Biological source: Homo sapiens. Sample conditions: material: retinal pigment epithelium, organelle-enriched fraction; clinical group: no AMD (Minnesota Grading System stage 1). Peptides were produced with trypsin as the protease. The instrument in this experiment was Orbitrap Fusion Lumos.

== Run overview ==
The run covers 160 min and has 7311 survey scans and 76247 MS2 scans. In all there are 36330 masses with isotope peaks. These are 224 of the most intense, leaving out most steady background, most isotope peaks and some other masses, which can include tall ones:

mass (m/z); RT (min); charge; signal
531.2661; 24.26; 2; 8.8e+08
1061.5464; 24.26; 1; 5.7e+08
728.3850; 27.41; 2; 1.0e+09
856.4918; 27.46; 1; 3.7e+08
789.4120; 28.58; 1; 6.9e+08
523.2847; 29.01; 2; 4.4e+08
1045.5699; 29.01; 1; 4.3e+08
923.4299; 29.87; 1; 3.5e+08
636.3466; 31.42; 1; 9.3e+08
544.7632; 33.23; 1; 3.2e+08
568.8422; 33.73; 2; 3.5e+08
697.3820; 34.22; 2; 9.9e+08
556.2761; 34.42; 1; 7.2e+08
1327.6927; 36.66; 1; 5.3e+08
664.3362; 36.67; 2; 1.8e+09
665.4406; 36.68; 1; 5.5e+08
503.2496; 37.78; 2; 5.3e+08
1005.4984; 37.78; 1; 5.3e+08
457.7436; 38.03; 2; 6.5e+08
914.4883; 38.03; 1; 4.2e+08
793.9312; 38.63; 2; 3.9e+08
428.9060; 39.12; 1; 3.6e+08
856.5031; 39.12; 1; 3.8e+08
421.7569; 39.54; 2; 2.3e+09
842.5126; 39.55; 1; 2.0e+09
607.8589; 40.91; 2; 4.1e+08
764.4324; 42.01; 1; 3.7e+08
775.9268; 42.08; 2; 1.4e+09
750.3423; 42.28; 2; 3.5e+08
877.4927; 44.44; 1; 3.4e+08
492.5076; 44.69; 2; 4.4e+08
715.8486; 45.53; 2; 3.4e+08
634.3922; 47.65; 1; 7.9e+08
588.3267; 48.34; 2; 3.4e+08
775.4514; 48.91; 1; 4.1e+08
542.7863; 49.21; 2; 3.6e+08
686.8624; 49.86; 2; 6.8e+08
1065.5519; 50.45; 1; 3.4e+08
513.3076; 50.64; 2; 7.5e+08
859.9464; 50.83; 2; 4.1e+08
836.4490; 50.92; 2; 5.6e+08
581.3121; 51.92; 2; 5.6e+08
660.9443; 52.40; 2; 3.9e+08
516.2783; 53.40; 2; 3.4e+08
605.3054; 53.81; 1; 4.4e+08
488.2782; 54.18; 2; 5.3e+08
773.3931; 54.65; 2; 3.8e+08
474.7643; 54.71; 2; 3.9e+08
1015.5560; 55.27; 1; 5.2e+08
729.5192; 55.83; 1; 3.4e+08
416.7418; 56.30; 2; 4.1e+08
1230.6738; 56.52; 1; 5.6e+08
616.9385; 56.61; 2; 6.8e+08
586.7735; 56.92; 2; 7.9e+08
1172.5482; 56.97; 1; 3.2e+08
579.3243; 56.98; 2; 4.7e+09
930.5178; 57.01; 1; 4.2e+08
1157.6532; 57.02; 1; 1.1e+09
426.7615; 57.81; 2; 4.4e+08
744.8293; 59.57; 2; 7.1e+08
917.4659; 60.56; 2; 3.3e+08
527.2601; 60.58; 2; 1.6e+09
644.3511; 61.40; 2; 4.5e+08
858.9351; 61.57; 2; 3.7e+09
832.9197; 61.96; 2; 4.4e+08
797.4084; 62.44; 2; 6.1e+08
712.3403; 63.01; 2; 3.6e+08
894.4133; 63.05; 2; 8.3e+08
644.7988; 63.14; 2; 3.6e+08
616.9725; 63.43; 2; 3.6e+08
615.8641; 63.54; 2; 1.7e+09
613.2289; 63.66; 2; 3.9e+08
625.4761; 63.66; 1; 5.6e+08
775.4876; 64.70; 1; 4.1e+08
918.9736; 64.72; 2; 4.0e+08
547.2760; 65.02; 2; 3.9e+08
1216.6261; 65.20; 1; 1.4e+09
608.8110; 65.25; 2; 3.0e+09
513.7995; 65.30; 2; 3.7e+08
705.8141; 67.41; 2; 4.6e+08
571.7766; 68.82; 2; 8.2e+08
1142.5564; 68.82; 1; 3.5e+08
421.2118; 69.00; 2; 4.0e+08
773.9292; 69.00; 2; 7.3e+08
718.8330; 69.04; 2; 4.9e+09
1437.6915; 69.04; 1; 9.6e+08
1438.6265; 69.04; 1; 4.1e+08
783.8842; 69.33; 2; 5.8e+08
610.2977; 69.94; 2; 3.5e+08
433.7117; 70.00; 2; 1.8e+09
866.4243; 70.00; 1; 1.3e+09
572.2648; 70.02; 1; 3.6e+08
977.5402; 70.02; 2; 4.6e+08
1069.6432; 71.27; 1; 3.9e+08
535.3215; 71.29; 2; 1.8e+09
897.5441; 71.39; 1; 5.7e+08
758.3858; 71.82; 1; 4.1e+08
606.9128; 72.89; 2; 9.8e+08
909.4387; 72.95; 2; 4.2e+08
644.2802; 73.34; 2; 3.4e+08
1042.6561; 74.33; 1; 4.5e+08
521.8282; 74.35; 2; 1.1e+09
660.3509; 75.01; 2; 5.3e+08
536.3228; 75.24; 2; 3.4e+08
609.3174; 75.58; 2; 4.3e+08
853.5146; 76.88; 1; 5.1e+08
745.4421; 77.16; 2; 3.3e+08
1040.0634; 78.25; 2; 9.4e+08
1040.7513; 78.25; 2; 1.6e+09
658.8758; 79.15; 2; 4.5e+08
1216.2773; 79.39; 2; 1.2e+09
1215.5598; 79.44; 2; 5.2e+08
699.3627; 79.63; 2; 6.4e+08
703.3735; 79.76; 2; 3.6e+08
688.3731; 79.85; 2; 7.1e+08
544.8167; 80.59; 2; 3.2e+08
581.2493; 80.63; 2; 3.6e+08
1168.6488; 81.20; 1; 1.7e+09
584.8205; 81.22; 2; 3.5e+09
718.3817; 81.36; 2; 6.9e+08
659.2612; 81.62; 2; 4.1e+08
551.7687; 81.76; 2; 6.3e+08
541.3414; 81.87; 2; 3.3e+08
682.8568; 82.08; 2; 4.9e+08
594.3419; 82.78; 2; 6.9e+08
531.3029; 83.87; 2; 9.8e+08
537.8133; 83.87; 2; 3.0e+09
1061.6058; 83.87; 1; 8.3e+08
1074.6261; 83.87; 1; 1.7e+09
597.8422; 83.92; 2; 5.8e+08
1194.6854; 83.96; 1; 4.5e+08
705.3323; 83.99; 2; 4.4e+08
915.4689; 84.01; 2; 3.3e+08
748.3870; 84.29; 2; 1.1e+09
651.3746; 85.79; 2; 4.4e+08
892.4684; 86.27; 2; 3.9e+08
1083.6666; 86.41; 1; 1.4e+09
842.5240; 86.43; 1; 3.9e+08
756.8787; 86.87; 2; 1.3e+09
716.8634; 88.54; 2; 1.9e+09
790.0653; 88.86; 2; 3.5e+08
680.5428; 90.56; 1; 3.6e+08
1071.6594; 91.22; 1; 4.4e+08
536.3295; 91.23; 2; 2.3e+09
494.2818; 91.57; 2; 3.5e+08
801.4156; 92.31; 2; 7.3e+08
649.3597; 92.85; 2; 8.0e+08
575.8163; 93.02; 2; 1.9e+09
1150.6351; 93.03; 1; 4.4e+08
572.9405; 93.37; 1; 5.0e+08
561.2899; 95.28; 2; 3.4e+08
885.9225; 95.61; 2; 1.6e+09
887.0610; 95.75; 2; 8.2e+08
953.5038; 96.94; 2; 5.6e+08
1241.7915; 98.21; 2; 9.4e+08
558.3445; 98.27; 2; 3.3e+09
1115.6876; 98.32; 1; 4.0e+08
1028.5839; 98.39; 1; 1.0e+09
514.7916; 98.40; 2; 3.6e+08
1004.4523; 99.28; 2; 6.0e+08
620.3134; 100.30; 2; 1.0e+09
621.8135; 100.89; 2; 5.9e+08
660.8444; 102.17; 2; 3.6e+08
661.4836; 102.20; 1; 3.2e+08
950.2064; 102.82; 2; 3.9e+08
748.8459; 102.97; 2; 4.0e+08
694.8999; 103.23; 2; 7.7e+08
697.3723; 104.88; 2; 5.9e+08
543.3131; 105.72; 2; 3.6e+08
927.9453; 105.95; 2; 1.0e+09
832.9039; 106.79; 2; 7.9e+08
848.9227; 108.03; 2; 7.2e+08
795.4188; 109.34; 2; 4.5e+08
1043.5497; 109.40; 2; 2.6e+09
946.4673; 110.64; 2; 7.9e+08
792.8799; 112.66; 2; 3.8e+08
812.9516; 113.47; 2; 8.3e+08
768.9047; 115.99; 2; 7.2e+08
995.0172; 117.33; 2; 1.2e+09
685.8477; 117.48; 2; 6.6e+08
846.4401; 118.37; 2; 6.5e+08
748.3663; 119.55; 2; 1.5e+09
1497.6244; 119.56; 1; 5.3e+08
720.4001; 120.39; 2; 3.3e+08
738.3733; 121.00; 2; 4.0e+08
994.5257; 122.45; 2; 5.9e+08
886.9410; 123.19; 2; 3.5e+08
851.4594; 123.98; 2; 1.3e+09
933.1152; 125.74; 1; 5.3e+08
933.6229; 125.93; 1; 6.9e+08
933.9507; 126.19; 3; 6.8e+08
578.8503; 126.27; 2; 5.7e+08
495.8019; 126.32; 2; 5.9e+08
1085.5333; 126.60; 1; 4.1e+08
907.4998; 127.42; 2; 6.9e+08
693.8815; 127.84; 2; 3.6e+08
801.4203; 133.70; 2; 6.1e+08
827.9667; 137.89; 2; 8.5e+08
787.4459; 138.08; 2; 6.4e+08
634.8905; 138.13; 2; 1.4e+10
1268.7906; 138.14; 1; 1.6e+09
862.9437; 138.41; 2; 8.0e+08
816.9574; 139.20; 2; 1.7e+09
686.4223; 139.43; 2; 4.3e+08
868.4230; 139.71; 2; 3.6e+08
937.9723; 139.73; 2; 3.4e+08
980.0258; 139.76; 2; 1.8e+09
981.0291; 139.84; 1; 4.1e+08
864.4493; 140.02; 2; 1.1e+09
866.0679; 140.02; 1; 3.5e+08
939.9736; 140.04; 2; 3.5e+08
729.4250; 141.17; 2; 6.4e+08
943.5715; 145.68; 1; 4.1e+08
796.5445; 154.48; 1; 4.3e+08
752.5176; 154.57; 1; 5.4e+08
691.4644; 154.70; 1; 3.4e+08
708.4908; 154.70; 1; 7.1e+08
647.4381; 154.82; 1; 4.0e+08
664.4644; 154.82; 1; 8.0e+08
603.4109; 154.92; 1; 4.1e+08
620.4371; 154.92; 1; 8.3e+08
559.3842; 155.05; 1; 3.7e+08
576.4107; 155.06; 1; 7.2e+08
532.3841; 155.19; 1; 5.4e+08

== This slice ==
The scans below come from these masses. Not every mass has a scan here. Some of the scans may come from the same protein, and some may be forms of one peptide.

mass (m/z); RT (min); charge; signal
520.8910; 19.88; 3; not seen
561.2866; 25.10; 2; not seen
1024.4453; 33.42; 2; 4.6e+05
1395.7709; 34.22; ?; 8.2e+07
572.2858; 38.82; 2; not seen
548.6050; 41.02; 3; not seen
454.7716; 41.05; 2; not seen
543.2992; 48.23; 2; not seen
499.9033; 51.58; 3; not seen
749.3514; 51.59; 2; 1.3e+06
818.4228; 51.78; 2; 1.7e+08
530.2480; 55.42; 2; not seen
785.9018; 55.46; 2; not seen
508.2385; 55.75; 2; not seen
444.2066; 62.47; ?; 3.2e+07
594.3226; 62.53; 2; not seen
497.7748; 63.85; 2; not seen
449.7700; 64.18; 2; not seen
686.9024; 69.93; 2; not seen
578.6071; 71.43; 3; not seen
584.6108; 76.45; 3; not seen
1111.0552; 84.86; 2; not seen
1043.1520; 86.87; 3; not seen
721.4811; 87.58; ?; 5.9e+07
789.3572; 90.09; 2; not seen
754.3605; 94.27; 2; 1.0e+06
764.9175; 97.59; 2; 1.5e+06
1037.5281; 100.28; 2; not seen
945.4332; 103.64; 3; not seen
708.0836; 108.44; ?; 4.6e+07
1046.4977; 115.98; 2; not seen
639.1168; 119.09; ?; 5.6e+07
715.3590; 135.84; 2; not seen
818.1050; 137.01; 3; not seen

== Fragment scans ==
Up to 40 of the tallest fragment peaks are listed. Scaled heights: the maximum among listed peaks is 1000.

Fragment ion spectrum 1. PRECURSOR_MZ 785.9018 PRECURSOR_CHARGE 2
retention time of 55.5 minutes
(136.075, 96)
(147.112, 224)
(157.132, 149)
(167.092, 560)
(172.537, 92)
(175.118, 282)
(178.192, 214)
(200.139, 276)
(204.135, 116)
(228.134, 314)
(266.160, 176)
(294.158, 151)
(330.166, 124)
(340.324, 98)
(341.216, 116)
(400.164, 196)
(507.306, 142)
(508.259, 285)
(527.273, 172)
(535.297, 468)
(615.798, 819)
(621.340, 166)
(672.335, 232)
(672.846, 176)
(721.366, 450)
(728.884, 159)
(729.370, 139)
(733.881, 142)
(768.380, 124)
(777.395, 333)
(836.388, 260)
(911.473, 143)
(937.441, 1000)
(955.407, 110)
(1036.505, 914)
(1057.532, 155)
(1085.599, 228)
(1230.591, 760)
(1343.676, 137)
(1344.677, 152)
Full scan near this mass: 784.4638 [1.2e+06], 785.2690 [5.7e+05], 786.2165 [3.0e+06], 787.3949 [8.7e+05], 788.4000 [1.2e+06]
Top candidate: NLLH[Carbamidomethyl]VTDTGVGMTR (90%)
Peak annotations: 175.118 = y1; 200.139 = a2; 228.134 = b2; 341.216 = b3; 507.306 = a4; 535.297 = b4; 615.798 = y11++; 672.335 = y12++; 721.366 = y7; 728.884 = y13++; 777.395 = p-NH3++; 836.388 = y8; 937.441 = y9; 1036.505 = y10; 1230.591 = y11; 1343.676 = y12; 1344.677 = y12 isotope

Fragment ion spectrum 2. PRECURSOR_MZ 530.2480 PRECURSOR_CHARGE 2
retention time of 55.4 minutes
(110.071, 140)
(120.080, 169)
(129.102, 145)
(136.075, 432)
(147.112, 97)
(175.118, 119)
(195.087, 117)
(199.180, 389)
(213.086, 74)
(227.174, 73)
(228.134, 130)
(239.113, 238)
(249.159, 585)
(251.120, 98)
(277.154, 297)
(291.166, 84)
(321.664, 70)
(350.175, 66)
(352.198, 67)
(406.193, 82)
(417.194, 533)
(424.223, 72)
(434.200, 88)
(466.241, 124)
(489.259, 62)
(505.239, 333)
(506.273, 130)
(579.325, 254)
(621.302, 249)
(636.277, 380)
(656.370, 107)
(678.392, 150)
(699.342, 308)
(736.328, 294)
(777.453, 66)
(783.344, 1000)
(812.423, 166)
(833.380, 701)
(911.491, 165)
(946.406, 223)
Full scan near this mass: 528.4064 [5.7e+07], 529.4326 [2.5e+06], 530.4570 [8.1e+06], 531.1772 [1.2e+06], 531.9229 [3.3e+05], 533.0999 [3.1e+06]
Top candidate: IYFMAGS[Formyl]SR (45%); else IYFMAGSS[Formyl]R (45%)
Peak annotations (first sequence): 120.080 = F immonium; 136.075 = Y immonium; 175.118 = y1; 249.159 = a2; 277.154 = b2; 424.223 = b3; 434.200 = y4; 505.239 = y5; 636.277 = y6; 783.344 = y7; 946.406 = y8

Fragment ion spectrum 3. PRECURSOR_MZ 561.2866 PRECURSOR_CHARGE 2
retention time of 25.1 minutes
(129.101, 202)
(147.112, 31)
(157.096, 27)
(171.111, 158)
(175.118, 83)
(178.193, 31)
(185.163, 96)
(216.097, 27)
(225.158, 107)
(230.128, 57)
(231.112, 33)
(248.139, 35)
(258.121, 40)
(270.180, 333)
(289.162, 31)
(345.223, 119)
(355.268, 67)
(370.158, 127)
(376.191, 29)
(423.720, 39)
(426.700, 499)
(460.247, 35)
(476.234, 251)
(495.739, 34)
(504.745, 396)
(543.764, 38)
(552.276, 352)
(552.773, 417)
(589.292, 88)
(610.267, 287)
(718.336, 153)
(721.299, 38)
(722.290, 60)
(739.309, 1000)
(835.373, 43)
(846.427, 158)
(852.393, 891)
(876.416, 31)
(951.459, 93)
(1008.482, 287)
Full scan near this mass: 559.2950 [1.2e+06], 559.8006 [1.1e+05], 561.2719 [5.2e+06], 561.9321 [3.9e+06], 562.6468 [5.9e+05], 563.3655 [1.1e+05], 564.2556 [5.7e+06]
Top candidate: LGVIED[Dehydrated]HSNR (85%); else something unlisted (15%)
Peak annotations: 129.101 = internal GV-CO; 157.096 = internal GV; 171.111 = b2; 175.118 = y1; 270.180 = b3; 289.162 = y2; 370.158 = y6++; 376.191 = y3; 426.700 = y7++; 476.234 = y8++; 495.739 = y9-H2O++; 504.745 = y9++; 552.276 = p-H2O++; 552.773 = p-NH3++; 610.267 = y5; 721.299 = y6-H2O; 739.309 = y6; 835.373 = y7-NH3; 852.393 = y7; 951.459 = y8; 1008.482 = y9

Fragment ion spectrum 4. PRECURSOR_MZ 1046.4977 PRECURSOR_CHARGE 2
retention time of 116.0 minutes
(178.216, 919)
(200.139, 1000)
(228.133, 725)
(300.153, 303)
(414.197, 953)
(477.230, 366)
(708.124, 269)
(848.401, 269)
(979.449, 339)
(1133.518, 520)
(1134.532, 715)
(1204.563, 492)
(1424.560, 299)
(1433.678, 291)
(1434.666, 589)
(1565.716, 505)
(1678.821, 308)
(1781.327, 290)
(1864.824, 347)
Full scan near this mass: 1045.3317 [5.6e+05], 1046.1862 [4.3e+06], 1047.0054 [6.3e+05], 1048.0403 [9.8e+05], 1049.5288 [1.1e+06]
Top candidate: unknown
A peptide near this m/z would explain some peaks: NIADLMTQAGVEELESENK (2+), giving 228.133 = b2; 414.197 = b4; 477.230 = y4; 848.401 = y7; 1204.563 = y11; 1433.678 = y13

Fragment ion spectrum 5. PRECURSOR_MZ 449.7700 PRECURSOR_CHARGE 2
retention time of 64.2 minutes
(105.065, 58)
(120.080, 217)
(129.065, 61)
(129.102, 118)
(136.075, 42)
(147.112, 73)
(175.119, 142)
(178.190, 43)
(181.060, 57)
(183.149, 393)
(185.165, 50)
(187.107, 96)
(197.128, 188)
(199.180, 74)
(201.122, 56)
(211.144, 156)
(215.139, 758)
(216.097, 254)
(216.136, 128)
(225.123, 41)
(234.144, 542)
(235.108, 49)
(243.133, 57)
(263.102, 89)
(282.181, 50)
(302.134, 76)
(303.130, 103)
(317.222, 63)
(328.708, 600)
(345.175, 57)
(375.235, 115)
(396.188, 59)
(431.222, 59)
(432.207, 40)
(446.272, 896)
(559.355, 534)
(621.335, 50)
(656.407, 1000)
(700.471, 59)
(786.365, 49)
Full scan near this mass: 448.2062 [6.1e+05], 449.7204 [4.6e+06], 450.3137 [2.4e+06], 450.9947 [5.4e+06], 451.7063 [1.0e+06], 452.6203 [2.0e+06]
Top candidate: EIPLASLR (99%)
Peak annotations: 175.119 = y1; 183.149 = internal IP-CO; 201.122 = internal SL; 211.144 = internal IP; 215.139 = a2; 225.123 = b2-H2O; 243.133 = b2; 282.181 = internal PLA; 328.708 = y6++; 375.235 = y3; 446.272 = y4; 559.355 = y5; 656.407 = y6

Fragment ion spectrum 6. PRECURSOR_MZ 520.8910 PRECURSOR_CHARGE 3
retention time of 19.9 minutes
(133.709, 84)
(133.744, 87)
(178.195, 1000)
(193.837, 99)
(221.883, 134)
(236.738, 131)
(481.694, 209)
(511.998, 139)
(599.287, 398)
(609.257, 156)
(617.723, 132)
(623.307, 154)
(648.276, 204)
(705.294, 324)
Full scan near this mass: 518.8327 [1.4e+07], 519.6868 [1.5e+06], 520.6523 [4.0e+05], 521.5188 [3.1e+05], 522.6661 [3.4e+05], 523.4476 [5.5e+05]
Top candidate: ARQENPC[Carbamidomethyl]GPC[Carbamidomethyl]SER (90%)
Peak annotations: 481.694 = y8++; 599.287 = b5; 648.276 = y5; 705.294 = y6

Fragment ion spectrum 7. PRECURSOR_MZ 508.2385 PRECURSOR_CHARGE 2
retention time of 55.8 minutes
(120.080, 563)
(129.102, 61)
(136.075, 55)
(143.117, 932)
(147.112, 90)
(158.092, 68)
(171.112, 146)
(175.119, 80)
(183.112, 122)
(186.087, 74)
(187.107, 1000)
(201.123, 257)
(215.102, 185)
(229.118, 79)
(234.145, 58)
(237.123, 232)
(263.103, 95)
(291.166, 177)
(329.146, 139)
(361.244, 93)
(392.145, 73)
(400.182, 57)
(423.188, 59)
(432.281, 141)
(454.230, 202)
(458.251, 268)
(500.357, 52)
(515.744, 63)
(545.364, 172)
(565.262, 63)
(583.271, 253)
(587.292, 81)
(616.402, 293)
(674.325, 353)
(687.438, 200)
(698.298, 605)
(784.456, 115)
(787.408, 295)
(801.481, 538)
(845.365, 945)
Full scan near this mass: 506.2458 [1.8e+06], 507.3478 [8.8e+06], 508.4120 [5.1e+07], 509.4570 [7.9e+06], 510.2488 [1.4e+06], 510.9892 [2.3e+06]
Top candidate: GLFDEYGSK (99%)
Peak annotations: 120.080 = F immonium; 129.102 = y1-H2O; 136.075 = Y immonium; 143.117 = a2; 147.112 = y1; 171.112 = b2; 234.145 = y2; 263.103 = internal FD; 291.166 = y3; 392.145 = internal FDE; 423.188 = y7++; 454.230 = y4; 565.262 = y5-H2O; 583.271 = y5; 698.298 = y6; 845.365 = y7

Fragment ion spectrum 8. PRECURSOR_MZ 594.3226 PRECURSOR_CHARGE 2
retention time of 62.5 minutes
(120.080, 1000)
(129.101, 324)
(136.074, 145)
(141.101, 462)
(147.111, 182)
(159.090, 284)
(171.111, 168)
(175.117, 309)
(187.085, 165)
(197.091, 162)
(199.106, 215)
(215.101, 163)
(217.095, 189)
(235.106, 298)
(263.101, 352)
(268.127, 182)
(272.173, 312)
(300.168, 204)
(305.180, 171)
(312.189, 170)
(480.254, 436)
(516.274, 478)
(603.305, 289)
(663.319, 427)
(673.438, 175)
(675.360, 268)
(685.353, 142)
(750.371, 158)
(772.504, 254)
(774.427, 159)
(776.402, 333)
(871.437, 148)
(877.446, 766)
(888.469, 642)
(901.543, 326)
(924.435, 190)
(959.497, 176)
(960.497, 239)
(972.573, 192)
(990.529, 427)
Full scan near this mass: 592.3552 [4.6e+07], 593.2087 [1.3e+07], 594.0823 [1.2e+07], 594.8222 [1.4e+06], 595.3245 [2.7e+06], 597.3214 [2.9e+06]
Top candidate: LWNVSNEVVK (90%)
Peak annotations: 129.101 = y1-H2O; 147.111 = y1; 159.090 = W immonium; 272.173 = a2; 300.168 = b2; 675.360 = y6; 774.427 = y7; 871.437 = y8-NH3; 888.469 = y8
Probable co-eluting peptide: TPLTLSQLC[Carbamidomethyl]R (2+), giving 175.117 = y1; 199.106 = b2; 312.189 = b3; 663.319 = y5; 776.402 = y6; 877.446 = y7; 990.529 = y8

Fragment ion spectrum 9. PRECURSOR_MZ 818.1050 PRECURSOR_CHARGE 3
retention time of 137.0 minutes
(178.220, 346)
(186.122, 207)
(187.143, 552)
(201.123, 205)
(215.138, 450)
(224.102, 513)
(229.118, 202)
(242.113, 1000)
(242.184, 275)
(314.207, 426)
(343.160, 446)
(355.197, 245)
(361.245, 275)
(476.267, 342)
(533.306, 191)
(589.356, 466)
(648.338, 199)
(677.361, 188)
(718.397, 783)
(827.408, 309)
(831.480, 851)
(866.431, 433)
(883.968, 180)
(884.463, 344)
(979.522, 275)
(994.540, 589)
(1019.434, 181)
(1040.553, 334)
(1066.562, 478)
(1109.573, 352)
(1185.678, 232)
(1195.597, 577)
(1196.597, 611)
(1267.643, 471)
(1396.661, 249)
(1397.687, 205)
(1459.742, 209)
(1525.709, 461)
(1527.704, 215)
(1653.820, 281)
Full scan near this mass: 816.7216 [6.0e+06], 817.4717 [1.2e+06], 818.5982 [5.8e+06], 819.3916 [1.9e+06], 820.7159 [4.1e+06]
Top candidate: GTTITLVLKEEASDYLELDTIK (99%)
Peak annotations: 187.143 = internal TI-CO; 201.123 = internal LD-CO; 215.138 = internal TI; 229.118 = internal LD; 242.113 = b3-H2O; 242.184 = y2-H2O; 314.207 = internal TLV; 355.197 = b4-H2O; 361.245 = y3; 476.267 = y4; 589.356 = y5; 718.397 = y6; 827.408 = y14++; 831.480 = y7; 883.968 = y15++; 884.463 = y15++ isotope; 994.540 = y8; 1040.553 = y18++; 1109.573 = y9; 1185.678 = b11; 1196.597 = y10; 1267.643 = y11; 1396.661 = y12; 1525.709 = y13; 1653.820 = y14

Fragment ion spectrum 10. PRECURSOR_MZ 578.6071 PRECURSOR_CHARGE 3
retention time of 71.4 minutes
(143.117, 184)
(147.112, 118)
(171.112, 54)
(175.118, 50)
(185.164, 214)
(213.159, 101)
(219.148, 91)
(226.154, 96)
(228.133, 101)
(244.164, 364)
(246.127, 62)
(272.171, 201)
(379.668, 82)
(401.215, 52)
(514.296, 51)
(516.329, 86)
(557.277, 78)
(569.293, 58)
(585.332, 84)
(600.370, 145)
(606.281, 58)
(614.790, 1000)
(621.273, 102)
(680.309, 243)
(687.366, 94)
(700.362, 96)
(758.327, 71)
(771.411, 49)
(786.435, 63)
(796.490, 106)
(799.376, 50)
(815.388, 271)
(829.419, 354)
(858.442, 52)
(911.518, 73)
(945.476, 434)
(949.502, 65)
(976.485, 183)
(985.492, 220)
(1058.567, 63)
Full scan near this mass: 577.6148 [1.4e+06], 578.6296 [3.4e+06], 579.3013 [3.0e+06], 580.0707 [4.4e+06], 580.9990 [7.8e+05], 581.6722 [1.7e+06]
Top candidate: RVFITDD[Dehydrated]FHDMMPK (35%); else RVFITD[Dehydrated]DFHDMMPK (35%); else RVFIT[Dehydrated]DDFHDMMPK (15%)
Peak annotations (first sequence): 147.112 = y1; 226.154 = y2-H2O; 244.164 = y2; 379.668 = y6++; 516.329 = b4; 557.277 = b9++; 606.281 = b10-NH3++; 614.790 = b10++; 621.273 = y5; 680.309 = b11++; 758.327 = y6; 829.419 = b7; 976.485 = b8

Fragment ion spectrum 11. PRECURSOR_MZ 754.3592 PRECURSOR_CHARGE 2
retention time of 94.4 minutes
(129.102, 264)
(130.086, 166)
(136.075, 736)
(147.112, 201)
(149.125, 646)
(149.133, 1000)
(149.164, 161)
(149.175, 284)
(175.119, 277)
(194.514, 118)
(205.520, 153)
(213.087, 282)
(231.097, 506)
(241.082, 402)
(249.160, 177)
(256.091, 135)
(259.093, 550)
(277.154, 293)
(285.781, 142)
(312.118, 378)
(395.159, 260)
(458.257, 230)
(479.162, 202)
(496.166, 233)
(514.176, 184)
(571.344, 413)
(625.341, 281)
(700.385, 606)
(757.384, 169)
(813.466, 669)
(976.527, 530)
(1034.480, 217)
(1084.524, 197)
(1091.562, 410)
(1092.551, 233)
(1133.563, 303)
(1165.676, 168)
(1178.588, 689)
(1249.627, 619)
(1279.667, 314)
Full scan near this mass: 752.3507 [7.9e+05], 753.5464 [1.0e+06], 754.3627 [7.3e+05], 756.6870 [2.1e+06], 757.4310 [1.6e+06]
Top candidate: EEASDYLELD[Dehydrated]TIK (65%); else EEASDYLELDT[Dehydrated]IK (25%)
Peak annotations (first sequence): 129.102 = y1-H2O; 130.086 = y1-NH3; 136.075 = Y immonium; 147.112 = y1; 231.097 = a2; 241.082 = b2-H2O; 249.160 = internal YL-CO; 259.093 = b2; 277.154 = internal YL; 312.118 = b3-H2O; 458.257 = y4; 514.176 = b5-H2O; 571.344 = y5; 700.385 = y6; 813.466 = y7; 976.527 = y8; 1091.562 = y9; 1178.588 = y10; 1249.627 = y11

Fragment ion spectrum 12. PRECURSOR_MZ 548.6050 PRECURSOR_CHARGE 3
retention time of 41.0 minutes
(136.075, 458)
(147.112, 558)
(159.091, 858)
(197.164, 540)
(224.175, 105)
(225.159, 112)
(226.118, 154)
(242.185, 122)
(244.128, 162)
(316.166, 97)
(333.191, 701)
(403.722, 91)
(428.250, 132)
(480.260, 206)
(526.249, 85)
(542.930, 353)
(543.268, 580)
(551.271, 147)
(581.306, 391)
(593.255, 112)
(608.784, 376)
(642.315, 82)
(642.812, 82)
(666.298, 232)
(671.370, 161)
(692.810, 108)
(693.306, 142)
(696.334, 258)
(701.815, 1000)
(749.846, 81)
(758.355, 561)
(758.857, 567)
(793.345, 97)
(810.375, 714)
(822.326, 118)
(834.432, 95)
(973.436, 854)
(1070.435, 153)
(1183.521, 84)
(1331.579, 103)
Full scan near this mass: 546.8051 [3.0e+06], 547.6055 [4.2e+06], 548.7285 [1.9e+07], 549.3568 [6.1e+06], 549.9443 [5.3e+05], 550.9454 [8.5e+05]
Top candidate: KIADDKYNDTFWK (99%)
Peak annotations: 136.075 = Y immonium; 147.112 = y1; 159.091 = W immonium; 224.175 = b2-H2O; 225.159 = b2-NH3; 242.185 = b2; 244.128 = internal DK; 316.166 = y2-NH3; 333.191 = y2; 428.250 = b4; 480.260 = y3; 526.249 = b5-NH3; 542.930 = p-NH3+++; 543.268 = p-NH3+++ isotope; 551.271 = y8++; 581.306 = y4; 608.784 = y9++; 666.298 = y10++; 671.370 = b6; 692.810 = y11-H2O++; 693.306 = y11-NH3++; 696.334 = y5; 701.815 = y11++; 749.846 = y12-NH3++; 758.355 = y12++; 758.857 = y12++ isotope; 793.345 = y6-NH3; 810.375 = y6; 834.432 = b7; 973.436 = y7; 1331.579 = y10

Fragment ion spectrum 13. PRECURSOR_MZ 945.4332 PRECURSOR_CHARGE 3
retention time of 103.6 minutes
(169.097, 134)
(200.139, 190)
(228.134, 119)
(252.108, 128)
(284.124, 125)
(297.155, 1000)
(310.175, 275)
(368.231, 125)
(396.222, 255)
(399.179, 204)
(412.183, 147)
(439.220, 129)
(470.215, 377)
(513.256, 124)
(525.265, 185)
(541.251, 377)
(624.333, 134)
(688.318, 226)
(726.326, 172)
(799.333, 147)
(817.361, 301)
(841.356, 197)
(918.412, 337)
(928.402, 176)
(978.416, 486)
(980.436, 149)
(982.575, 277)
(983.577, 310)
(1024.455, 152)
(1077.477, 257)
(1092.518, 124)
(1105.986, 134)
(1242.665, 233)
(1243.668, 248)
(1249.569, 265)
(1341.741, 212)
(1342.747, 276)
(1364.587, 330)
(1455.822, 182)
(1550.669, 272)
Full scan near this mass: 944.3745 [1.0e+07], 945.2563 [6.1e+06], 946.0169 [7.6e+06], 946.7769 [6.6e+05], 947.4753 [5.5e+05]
Top candidate: LDPAQVYASGPNAWDTAVHDASEEYK (90%)
Peak annotations: 284.124 = internal DPA; 297.155 = internal PAQ; 310.175 = y2; 396.222 = internal PAQV; 412.183 = y7-H2O++; 439.220 = y3; 525.265 = b5; 624.333 = b6; 726.326 = y6; 841.356 = y7; 978.416 = y8; 1024.455 = y19++; 1077.477 = y9; 1105.986 = y20++; 1249.569 = y11; 1364.587 = y12; 1550.669 = y13

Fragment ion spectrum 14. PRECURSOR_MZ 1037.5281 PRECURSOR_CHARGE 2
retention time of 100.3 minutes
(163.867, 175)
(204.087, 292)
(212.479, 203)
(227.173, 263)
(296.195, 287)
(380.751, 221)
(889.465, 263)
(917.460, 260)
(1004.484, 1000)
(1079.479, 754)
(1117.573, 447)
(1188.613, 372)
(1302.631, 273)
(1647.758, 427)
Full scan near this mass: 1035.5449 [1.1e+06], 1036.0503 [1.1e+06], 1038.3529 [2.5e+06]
Top candidate: LISLTDENALS[Formyl]GNEELTVK (25%); else LISLTDENALSGNEELT[Formyl]VK (10%); else something unlisted (65%)
Peak annotations (first sequence): 227.173 = b2; 296.195 = b3-H2O; 889.465 = y8; 1004.484 = y9; 1117.573 = y10; 1188.613 = y11; 1302.631 = y12; 1647.758 = y15

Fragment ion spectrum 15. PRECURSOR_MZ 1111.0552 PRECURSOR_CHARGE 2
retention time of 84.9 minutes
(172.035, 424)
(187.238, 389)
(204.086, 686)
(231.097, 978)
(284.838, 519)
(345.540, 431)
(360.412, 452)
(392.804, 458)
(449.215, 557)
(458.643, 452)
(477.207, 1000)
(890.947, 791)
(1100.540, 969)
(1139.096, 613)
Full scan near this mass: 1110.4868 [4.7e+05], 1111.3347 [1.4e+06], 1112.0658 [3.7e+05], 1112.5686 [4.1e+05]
Top candidate: [Gln->pyro-Glu]-QLDHPLPTVHPQVTYAYMK (60%); else something unlisted (40%)
Peak annotations: 449.215 = a4; 477.207 = b4; 890.947 = b16++; 1100.540 = y9

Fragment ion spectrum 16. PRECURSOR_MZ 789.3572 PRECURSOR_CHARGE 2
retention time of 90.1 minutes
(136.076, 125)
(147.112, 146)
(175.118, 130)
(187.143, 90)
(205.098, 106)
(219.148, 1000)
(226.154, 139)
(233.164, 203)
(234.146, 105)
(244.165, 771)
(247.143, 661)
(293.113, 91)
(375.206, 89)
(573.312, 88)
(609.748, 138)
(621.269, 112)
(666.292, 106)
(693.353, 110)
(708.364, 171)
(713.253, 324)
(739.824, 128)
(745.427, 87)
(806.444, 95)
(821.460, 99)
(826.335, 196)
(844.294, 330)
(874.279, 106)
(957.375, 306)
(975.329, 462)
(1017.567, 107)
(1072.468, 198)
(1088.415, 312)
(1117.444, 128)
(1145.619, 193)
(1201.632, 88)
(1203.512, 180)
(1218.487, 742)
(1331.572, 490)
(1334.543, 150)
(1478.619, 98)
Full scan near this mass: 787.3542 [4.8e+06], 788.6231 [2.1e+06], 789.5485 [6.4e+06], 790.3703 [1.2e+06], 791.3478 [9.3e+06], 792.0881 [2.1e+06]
Top candidate: VFITD[Dehydrated]DFHDMMPK (40%); else VFITDD[Dehydrated]FHDMMPK (40%); else something unlisted (20%)
Peak annotations (first sequence): 147.112 = y1; 219.148 = a2; 226.154 = y2-H2O; 244.165 = y2; 247.143 = b2; 375.206 = y3; 609.748 = y10++; 621.269 = y5; 666.292 = y11++; 739.824 = y12++; 1072.468 = b9; 1117.444 = y9; 1203.512 = b10; 1218.487 = y10; 1331.572 = y11; 1334.543 = b11

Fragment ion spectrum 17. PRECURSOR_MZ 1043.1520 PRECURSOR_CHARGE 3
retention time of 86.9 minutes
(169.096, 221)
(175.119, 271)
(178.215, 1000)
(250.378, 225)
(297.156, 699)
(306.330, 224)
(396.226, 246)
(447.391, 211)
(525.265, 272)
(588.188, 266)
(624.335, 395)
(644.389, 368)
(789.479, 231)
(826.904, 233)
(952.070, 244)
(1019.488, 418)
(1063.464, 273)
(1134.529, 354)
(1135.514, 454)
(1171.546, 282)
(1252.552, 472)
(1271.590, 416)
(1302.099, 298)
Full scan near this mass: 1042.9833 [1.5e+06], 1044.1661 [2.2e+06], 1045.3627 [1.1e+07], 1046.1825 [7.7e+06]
Compared with scan 13, this peptide measures about 293.16 Da heavier. The peaks in common include scan 13's b5 and b6. Shifted by that mass, divided by the ion's charge: that scan's y6 to 1019.488 (y8 here), y20++ to 1252.552 (y22++ here).
Top candidate: LDPAQVYASGPNAWDTAVHDASEEYKHR (90%)
Peak annotations: 169.096 = internal PA; 175.119 = y1; 297.156 = internal PAQ; 396.226 = internal PAQV; 525.265 = b5; 624.335 = b6; 1019.488 = y8; 1135.514 = y20++; 1252.552 = y22++; 1302.099 = y23++

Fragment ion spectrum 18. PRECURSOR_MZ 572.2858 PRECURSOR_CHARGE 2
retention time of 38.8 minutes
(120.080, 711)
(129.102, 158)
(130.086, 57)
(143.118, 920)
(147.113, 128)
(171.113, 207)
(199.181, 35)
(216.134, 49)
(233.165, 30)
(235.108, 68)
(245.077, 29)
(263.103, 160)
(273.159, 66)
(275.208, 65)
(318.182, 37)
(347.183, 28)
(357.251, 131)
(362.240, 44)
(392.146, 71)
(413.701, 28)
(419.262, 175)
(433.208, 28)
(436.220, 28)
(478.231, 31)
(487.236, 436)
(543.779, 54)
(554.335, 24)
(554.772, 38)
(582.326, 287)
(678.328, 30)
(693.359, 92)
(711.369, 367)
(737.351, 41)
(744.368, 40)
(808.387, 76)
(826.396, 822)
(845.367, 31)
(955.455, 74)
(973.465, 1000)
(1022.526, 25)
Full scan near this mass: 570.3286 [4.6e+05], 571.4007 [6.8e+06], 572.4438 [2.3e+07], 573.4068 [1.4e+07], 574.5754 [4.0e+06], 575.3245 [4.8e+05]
Against scan 7, the neutral mass is about 128.09 Da heavier. The peaks in common include scan 7's b2 and y1. Shifted by that mass: that scan's y2 to 362.240 (y3 here), y3 to 419.262 (y4 here), y4 to 582.326 (y5 here), y5 to 711.369 (y6 here), y6 to 826.396 (y7 here).
Top candidate: GLFDEYGSKK (99%)
Peak annotations: 120.080 = F immonium; 129.102 = y1-H2O; 130.086 = y1-NH3; 143.118 = a2; 147.113 = y1; 171.113 = b2; 216.134 = internal SK; 235.108 = internal FD-CO; 245.077 = internal DE; 263.103 = internal FD; 273.159 = internal GSK; 275.208 = y2; 318.182 = b3; 347.183 = y6-H2O++; 362.240 = y3; 392.146 = internal FDE; 413.701 = y7++; 419.262 = y4; 433.208 = b4; 436.220 = internal YGSK; 478.231 = y8-H2O++; 487.236 = y8++; 543.779 = y9++; 582.326 = y5; 693.359 = y6-H2O; 711.369 = y6; 808.387 = y7-H2O; 826.396 = y7; 955.455 = y8-H2O; 973.465 = y8

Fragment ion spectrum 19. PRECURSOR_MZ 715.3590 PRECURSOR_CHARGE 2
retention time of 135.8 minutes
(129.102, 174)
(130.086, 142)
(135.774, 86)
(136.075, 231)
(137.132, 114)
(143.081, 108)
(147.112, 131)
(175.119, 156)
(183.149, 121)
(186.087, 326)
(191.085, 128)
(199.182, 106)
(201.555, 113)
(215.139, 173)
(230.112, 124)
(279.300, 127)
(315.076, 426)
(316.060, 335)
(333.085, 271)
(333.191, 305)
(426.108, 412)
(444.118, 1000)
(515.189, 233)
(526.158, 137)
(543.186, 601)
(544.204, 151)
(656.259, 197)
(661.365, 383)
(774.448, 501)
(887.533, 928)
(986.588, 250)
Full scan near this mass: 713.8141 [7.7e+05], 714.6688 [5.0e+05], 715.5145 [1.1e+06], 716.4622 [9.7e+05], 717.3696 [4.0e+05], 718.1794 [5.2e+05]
Top candidate: C[Pyro-carbamidomethyl]DGQVLLTQVWK (70%); else something unlisted (30%)
Peak annotations: 129.102 = y1-H2O; 130.086 = y1-NH3; 147.112 = y1; 186.087 = internal GQ; 215.139 = internal LT; 230.112 = internal TQ; 316.060 = b3; 333.191 = y2; 426.108 = b4-H2O; 444.118 = b4; 515.189 = a5; 526.158 = b5-NH3; 543.186 = b5; 661.365 = y5; 774.448 = y6; 887.533 = y7

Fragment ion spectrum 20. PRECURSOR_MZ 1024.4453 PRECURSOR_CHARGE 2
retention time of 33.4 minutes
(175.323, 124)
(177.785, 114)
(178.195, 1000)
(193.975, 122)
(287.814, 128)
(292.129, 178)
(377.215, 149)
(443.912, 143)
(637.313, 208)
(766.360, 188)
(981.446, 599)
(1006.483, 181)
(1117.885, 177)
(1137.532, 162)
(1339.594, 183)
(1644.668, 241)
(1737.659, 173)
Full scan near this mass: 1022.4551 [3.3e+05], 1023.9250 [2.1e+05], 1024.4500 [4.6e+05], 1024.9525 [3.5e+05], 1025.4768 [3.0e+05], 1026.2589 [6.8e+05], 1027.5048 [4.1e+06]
Top candidate: FSGISGC[Carbamidomethyl]SDGVSQEGSASSTK (90%)
Peak annotations: 292.129 = b3; 637.313 = y7; 766.360 = y8; 981.446 = y10; 1137.532 = y12; 1339.594 = y14

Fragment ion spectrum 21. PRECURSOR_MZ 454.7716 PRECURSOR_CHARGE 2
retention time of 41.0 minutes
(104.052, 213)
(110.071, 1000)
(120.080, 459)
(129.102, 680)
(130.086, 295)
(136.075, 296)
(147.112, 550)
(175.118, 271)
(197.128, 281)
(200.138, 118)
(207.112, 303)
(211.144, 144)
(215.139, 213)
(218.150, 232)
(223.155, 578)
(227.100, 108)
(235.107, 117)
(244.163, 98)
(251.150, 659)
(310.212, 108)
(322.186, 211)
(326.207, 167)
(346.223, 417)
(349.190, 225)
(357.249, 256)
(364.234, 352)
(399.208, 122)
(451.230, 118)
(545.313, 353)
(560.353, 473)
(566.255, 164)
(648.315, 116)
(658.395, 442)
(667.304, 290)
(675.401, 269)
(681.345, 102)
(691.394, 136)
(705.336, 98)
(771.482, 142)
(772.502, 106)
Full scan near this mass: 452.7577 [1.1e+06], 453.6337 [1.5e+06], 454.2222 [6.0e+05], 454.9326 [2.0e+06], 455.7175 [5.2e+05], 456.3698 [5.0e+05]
Top candidate: HLLPVMAK (99%)
Peak annotations: 104.052 = M immonium; 110.071 = H immonium; 129.102 = y1-H2O; 130.086 = y1-NH3; 147.112 = y1; 197.128 = internal PV; 200.138 = y2-H2O; 211.144 = internal LP; 218.150 = y2; 223.155 = a2; 251.150 = b2; 310.212 = internal LPV; 346.223 = b3-H2O; 349.190 = y3; 364.234 = b3; 399.208 = internal PVMA; 545.313 = y5; 560.353 = b5; 658.395 = y6; 691.394 = b6; 771.482 = y7

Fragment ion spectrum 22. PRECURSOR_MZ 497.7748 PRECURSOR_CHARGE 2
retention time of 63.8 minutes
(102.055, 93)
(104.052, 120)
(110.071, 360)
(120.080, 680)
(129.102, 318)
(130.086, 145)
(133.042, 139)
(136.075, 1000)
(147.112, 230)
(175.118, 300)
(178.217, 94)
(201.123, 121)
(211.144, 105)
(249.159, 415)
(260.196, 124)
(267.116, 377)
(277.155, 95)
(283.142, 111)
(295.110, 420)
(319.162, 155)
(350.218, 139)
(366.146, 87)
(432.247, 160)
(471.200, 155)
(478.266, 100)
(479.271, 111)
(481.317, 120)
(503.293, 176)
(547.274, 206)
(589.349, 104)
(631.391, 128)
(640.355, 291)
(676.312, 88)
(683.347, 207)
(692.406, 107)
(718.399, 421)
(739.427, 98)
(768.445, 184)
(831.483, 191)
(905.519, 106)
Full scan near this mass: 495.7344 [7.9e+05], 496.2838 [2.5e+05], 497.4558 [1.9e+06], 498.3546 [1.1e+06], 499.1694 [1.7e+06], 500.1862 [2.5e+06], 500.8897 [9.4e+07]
Against scan 9, this peptide measures about 1457.76 Da lighter. The peaks in common include that scan's y5, y6 and y7.
Top candidate: YLELDTIK (99%)
Peak annotations: 102.055 = E immonium; 129.102 = y1-H2O; 130.086 = y1-NH3; 136.075 = Y immonium; 147.112 = y1; 249.159 = a2; 260.196 = y2; 277.155 = b2; 589.349 = y5; 718.399 = y6; 831.483 = y7

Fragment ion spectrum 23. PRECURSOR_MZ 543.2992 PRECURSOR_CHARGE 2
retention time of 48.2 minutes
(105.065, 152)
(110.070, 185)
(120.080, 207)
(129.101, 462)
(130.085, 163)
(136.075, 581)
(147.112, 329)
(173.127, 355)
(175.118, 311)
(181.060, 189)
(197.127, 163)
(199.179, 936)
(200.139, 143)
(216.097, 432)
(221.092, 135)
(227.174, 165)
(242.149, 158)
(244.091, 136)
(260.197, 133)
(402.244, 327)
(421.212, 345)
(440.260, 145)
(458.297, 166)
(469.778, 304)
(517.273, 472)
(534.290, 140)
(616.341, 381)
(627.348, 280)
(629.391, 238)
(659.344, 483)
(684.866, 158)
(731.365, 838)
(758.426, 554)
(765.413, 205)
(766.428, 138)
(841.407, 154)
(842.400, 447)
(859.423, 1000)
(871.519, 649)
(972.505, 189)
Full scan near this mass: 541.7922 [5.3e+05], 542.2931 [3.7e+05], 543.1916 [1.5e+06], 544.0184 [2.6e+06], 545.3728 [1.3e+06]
Top candidate: LLQDVDINR (99%)
Peak annotations: 175.118 = y1; 199.179 = a2; 216.097 = internal QD-CO; 227.174 = b2; 242.149 = internal LQ; 244.091 = internal QD; 402.244 = y3; 421.212 = y7-H2O++; 517.273 = y4; 534.290 = p-H2O++; 616.341 = y5; 731.365 = y6; 841.407 = y7-H2O; 842.400 = y7-NH3; 859.423 = y7; 972.505 = y8

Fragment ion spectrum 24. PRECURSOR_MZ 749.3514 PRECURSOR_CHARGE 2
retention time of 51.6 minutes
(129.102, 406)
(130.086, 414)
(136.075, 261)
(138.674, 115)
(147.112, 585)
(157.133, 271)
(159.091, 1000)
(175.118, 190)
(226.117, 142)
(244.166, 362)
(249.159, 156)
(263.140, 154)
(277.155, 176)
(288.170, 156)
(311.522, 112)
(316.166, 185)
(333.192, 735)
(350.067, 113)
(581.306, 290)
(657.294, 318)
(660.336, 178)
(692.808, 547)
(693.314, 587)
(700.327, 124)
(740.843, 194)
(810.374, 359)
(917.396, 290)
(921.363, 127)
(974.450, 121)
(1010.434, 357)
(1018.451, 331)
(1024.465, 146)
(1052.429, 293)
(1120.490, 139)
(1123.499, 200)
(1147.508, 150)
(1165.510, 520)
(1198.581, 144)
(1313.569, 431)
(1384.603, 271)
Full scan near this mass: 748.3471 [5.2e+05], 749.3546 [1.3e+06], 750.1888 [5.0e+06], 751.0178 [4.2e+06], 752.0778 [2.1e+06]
Top candidate: IAD[Dehydrated]DKYNDTFWK (45%); else IADD[Dehydrated]KYNDTFWK (45%)
Peak annotations (first sequence): 129.102 = y1-H2O; 130.086 = y1-NH3; 136.075 = Y immonium; 147.112 = y1; 157.133 = a2; 159.091 = W immonium; 316.166 = y2-NH3; 333.192 = y2; 581.306 = y4; 657.294 = y10++; 692.808 = y11++; 693.314 = y11++ isotope; 740.843 = p-NH3++; 810.374 = y6; 917.396 = b8; 1018.451 = b9; 1147.508 = b10-H2O; 1165.510 = b10; 1313.569 = y10; 1384.603 = y11

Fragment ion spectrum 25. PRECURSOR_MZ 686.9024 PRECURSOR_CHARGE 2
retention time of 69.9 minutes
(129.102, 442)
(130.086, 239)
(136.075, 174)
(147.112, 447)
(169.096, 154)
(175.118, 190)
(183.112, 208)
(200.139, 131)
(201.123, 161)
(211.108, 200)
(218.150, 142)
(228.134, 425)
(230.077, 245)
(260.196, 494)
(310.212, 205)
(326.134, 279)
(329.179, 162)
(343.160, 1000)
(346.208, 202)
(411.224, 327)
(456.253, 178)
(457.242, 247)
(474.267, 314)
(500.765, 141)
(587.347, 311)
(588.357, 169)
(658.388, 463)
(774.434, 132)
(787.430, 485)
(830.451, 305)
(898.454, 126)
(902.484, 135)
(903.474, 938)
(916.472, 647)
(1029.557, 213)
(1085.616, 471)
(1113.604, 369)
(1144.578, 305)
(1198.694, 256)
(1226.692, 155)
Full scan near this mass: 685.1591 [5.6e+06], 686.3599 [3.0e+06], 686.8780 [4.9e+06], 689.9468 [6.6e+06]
Top candidate: LIRPYMEPILK (99%)
Peak annotations: 129.102 = y1-H2O; 130.086 = y1-NH3; 136.075 = Y immonium; 147.112 = y1; 260.196 = y2; 500.765 = b8++; 774.434 = b6; 903.474 = b7; 1085.616 = a9; 1113.604 = b9; 1198.694 = a10; 1226.692 = b10
Probable co-eluting peptide: LNDLEEALQQAK (2+), giving 218.150 = y2; 228.134 = b2; 343.160 = b3; 346.208 = y3; 474.267 = y4; 587.347 = y5; 658.388 = y6; 787.430 = y7; 898.454 = b8; 916.472 = y8; 1029.557 = y9; 1144.578 = y10

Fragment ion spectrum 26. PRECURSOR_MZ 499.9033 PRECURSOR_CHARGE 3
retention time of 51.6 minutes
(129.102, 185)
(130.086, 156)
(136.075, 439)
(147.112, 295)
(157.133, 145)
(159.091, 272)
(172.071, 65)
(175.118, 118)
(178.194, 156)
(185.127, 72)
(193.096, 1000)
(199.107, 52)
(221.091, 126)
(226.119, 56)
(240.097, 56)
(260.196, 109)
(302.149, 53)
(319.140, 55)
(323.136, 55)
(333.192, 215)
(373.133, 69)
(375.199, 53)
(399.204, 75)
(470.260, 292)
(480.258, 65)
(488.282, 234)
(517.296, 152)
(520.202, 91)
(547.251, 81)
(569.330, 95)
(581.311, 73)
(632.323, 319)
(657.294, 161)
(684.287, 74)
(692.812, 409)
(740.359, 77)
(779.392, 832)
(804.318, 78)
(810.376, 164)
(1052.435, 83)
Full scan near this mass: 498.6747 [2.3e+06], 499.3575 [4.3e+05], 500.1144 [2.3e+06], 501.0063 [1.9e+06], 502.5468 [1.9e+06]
Top candidate: IAD[Dehydrated]DKYNDTFWK (45%); else IADD[Dehydrated]KYNDTFWK (45%); else something unlisted (10%)
Peak annotations (first sequence): 129.102 = y1-H2O; 130.086 = y1-NH3; 136.075 = Y immonium; 147.112 = y1; 157.133 = a2; 159.091 = W immonium; 185.127 = b2; 333.192 = y2; 480.258 = y3; 581.311 = y4; 657.294 = y10++; 684.287 = y11-NH3++; 692.812 = y11++; 810.376 = y6

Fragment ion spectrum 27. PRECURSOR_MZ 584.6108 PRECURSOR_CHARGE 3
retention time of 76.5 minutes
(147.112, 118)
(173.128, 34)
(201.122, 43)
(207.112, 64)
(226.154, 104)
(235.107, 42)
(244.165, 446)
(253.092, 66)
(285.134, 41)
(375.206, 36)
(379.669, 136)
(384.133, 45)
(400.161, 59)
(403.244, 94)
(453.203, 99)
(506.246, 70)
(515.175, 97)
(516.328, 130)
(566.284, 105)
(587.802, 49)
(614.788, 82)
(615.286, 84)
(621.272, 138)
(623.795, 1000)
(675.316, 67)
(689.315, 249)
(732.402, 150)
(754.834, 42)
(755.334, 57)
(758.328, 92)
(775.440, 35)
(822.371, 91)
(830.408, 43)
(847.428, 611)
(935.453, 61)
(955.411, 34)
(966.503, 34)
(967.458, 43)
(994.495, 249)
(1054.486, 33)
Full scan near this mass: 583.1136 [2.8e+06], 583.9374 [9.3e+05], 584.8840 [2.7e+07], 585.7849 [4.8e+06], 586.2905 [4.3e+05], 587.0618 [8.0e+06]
Top candidate: RVFITDDFHDMMPK (99%)
Peak annotations: 147.112 = y1; 226.154 = y2-H2O; 244.165 = y2; 253.092 = internal HD; 285.134 = internal FH; 375.206 = y3; 379.669 = y6++; 384.133 = internal HDM; 400.161 = internal DFH; 403.244 = b3; 453.203 = y7++; 506.246 = y4; 515.175 = internal HDMM; 516.328 = b4; 566.284 = b9++; 614.788 = b10-H2O++; 615.286 = b10-NH3++; 621.272 = y5; 623.795 = b10++; 689.315 = b11++; 732.402 = b6; 754.834 = b12++; 755.334 = b12++ isotope; 758.328 = y6; 830.408 = b7-NH3; 847.428 = b7; 966.503 = a8; 994.495 = b8

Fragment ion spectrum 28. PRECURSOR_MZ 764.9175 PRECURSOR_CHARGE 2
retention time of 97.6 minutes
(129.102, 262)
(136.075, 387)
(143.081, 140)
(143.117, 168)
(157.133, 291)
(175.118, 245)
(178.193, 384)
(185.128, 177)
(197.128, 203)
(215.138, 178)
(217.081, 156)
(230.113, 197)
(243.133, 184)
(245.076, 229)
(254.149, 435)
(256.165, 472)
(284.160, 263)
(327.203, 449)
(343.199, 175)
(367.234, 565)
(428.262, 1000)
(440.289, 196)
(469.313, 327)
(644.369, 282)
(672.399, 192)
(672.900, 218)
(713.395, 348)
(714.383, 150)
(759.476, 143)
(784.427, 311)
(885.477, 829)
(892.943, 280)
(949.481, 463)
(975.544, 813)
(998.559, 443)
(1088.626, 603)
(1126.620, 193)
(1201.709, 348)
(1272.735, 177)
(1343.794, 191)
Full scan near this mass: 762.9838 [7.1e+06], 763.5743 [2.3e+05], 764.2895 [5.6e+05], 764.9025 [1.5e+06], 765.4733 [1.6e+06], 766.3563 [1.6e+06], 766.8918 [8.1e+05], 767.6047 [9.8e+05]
Top candidate: STLTQITAGLDPVGR (99%)
Peak annotations: 175.118 = y1; 230.113 = internal TAG; 254.149 = internal PVG; 284.160 = b3-H2O; 343.199 = internal LTQ; 428.262 = y4; 713.395 = y7; 784.427 = y8; 885.477 = y9; 998.559 = y10; 1126.620 = y11

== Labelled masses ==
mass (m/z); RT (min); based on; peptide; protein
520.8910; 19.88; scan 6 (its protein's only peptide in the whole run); ARQENPC[Carbamidomethyl]GPC[Carbamidomethyl]SER; VEGFA (rests on one peptide)
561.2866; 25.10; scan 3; LGVIED[Dehydrated]HSNR; HSP90B1 (or a close relative)
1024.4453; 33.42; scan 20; FSGISGC[Carbamidomethyl]SDGVSQEGSASSTK; RICTOR
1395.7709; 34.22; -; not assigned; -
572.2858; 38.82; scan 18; GLFDEYGSKK; HSP90B1 (or a close relative)
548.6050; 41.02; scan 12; KIADDKYNDTFWK; HSP90B1
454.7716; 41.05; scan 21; HLLPVMAK; AP5Z1
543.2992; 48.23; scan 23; LLQDVDINR; NBEA
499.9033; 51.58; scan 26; IAD[Dehydrated]DKYNDTFWK (site uncertain); HSP90B1
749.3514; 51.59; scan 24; IAD[Dehydrated]DKYNDTFWK (site uncertain); HSP90B1
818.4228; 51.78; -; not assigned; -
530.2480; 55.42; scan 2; IYFMAGS[Formyl]SR (site uncertain); HSP90B1
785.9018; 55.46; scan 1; NLLH[Carbamidomethyl]VTDTGVGMTR; HSP90B1
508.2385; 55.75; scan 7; GLFDEYGSK; HSP90B1 (or a close relative)
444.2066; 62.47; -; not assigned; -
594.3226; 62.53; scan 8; LWNVSNEVVK; WDR24
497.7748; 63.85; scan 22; YLELDTIK; HSP90B1
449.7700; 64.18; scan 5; EIPLASLR; COL8A1
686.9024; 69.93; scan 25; LIRPYMEPILK; MTOR
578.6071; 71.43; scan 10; RVFITDD[Dehydrated]FHDMMPK (site uncertain); HSP90B1
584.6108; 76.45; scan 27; RVFITDDFHDMMPK; HSP90B1
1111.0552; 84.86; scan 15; [Gln->pyro-Glu]-QLDHPLPTVHPQVTYAYMK (uncertain); MTOR, if the peptide is right
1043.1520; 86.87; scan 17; LDPAQVYASGPNAWDTAVHDASEEYKHR; TMEM222
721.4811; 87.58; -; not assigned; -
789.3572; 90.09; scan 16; VFITD[Dehydrated]DFHDMMPK (site uncertain); HSP90B1
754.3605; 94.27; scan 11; EEASDYLELD[Dehydrated]TIK (site uncertain); HSP90B1
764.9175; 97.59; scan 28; STLTQITAGLDPVGR; GNB2
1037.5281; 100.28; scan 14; LISLTDENALS[Formyl]GNEELTVK (only a guess); HSP90B1, if the peptide is right
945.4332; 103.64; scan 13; LDPAQVYASGPNAWDTAVHDASEEYK; TMEM222
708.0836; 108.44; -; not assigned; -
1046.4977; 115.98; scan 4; not assigned; -
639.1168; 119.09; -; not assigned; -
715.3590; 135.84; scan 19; C[Pyro-carbamidomethyl]DGQVLLTQVWK (uncertain); FARP2, if the peptide is right
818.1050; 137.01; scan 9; GTTITLVLKEEASDYLELDTIK; HSP90B1

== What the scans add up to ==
- Scans 1, 2, 3, 7, 9, 10, 11, 12, 16, 18, 22, 24, 26 and 27: 12 peptides of Endoplasmin (HSP90B1, P14625). These scans cover residues 143-156, 244-265, 396-405, 415-428, 474-486, 494-503 and 538-546 of its 803 residues. 3 of the peptides could also come from a close relative. Scan 14 may belong here too.
- Scans 13 and 17: 2 peptides of Transmembrane protein 222 (TMEM222, Q9H0R3). These scans cover residues 108-135 of its 208 residues.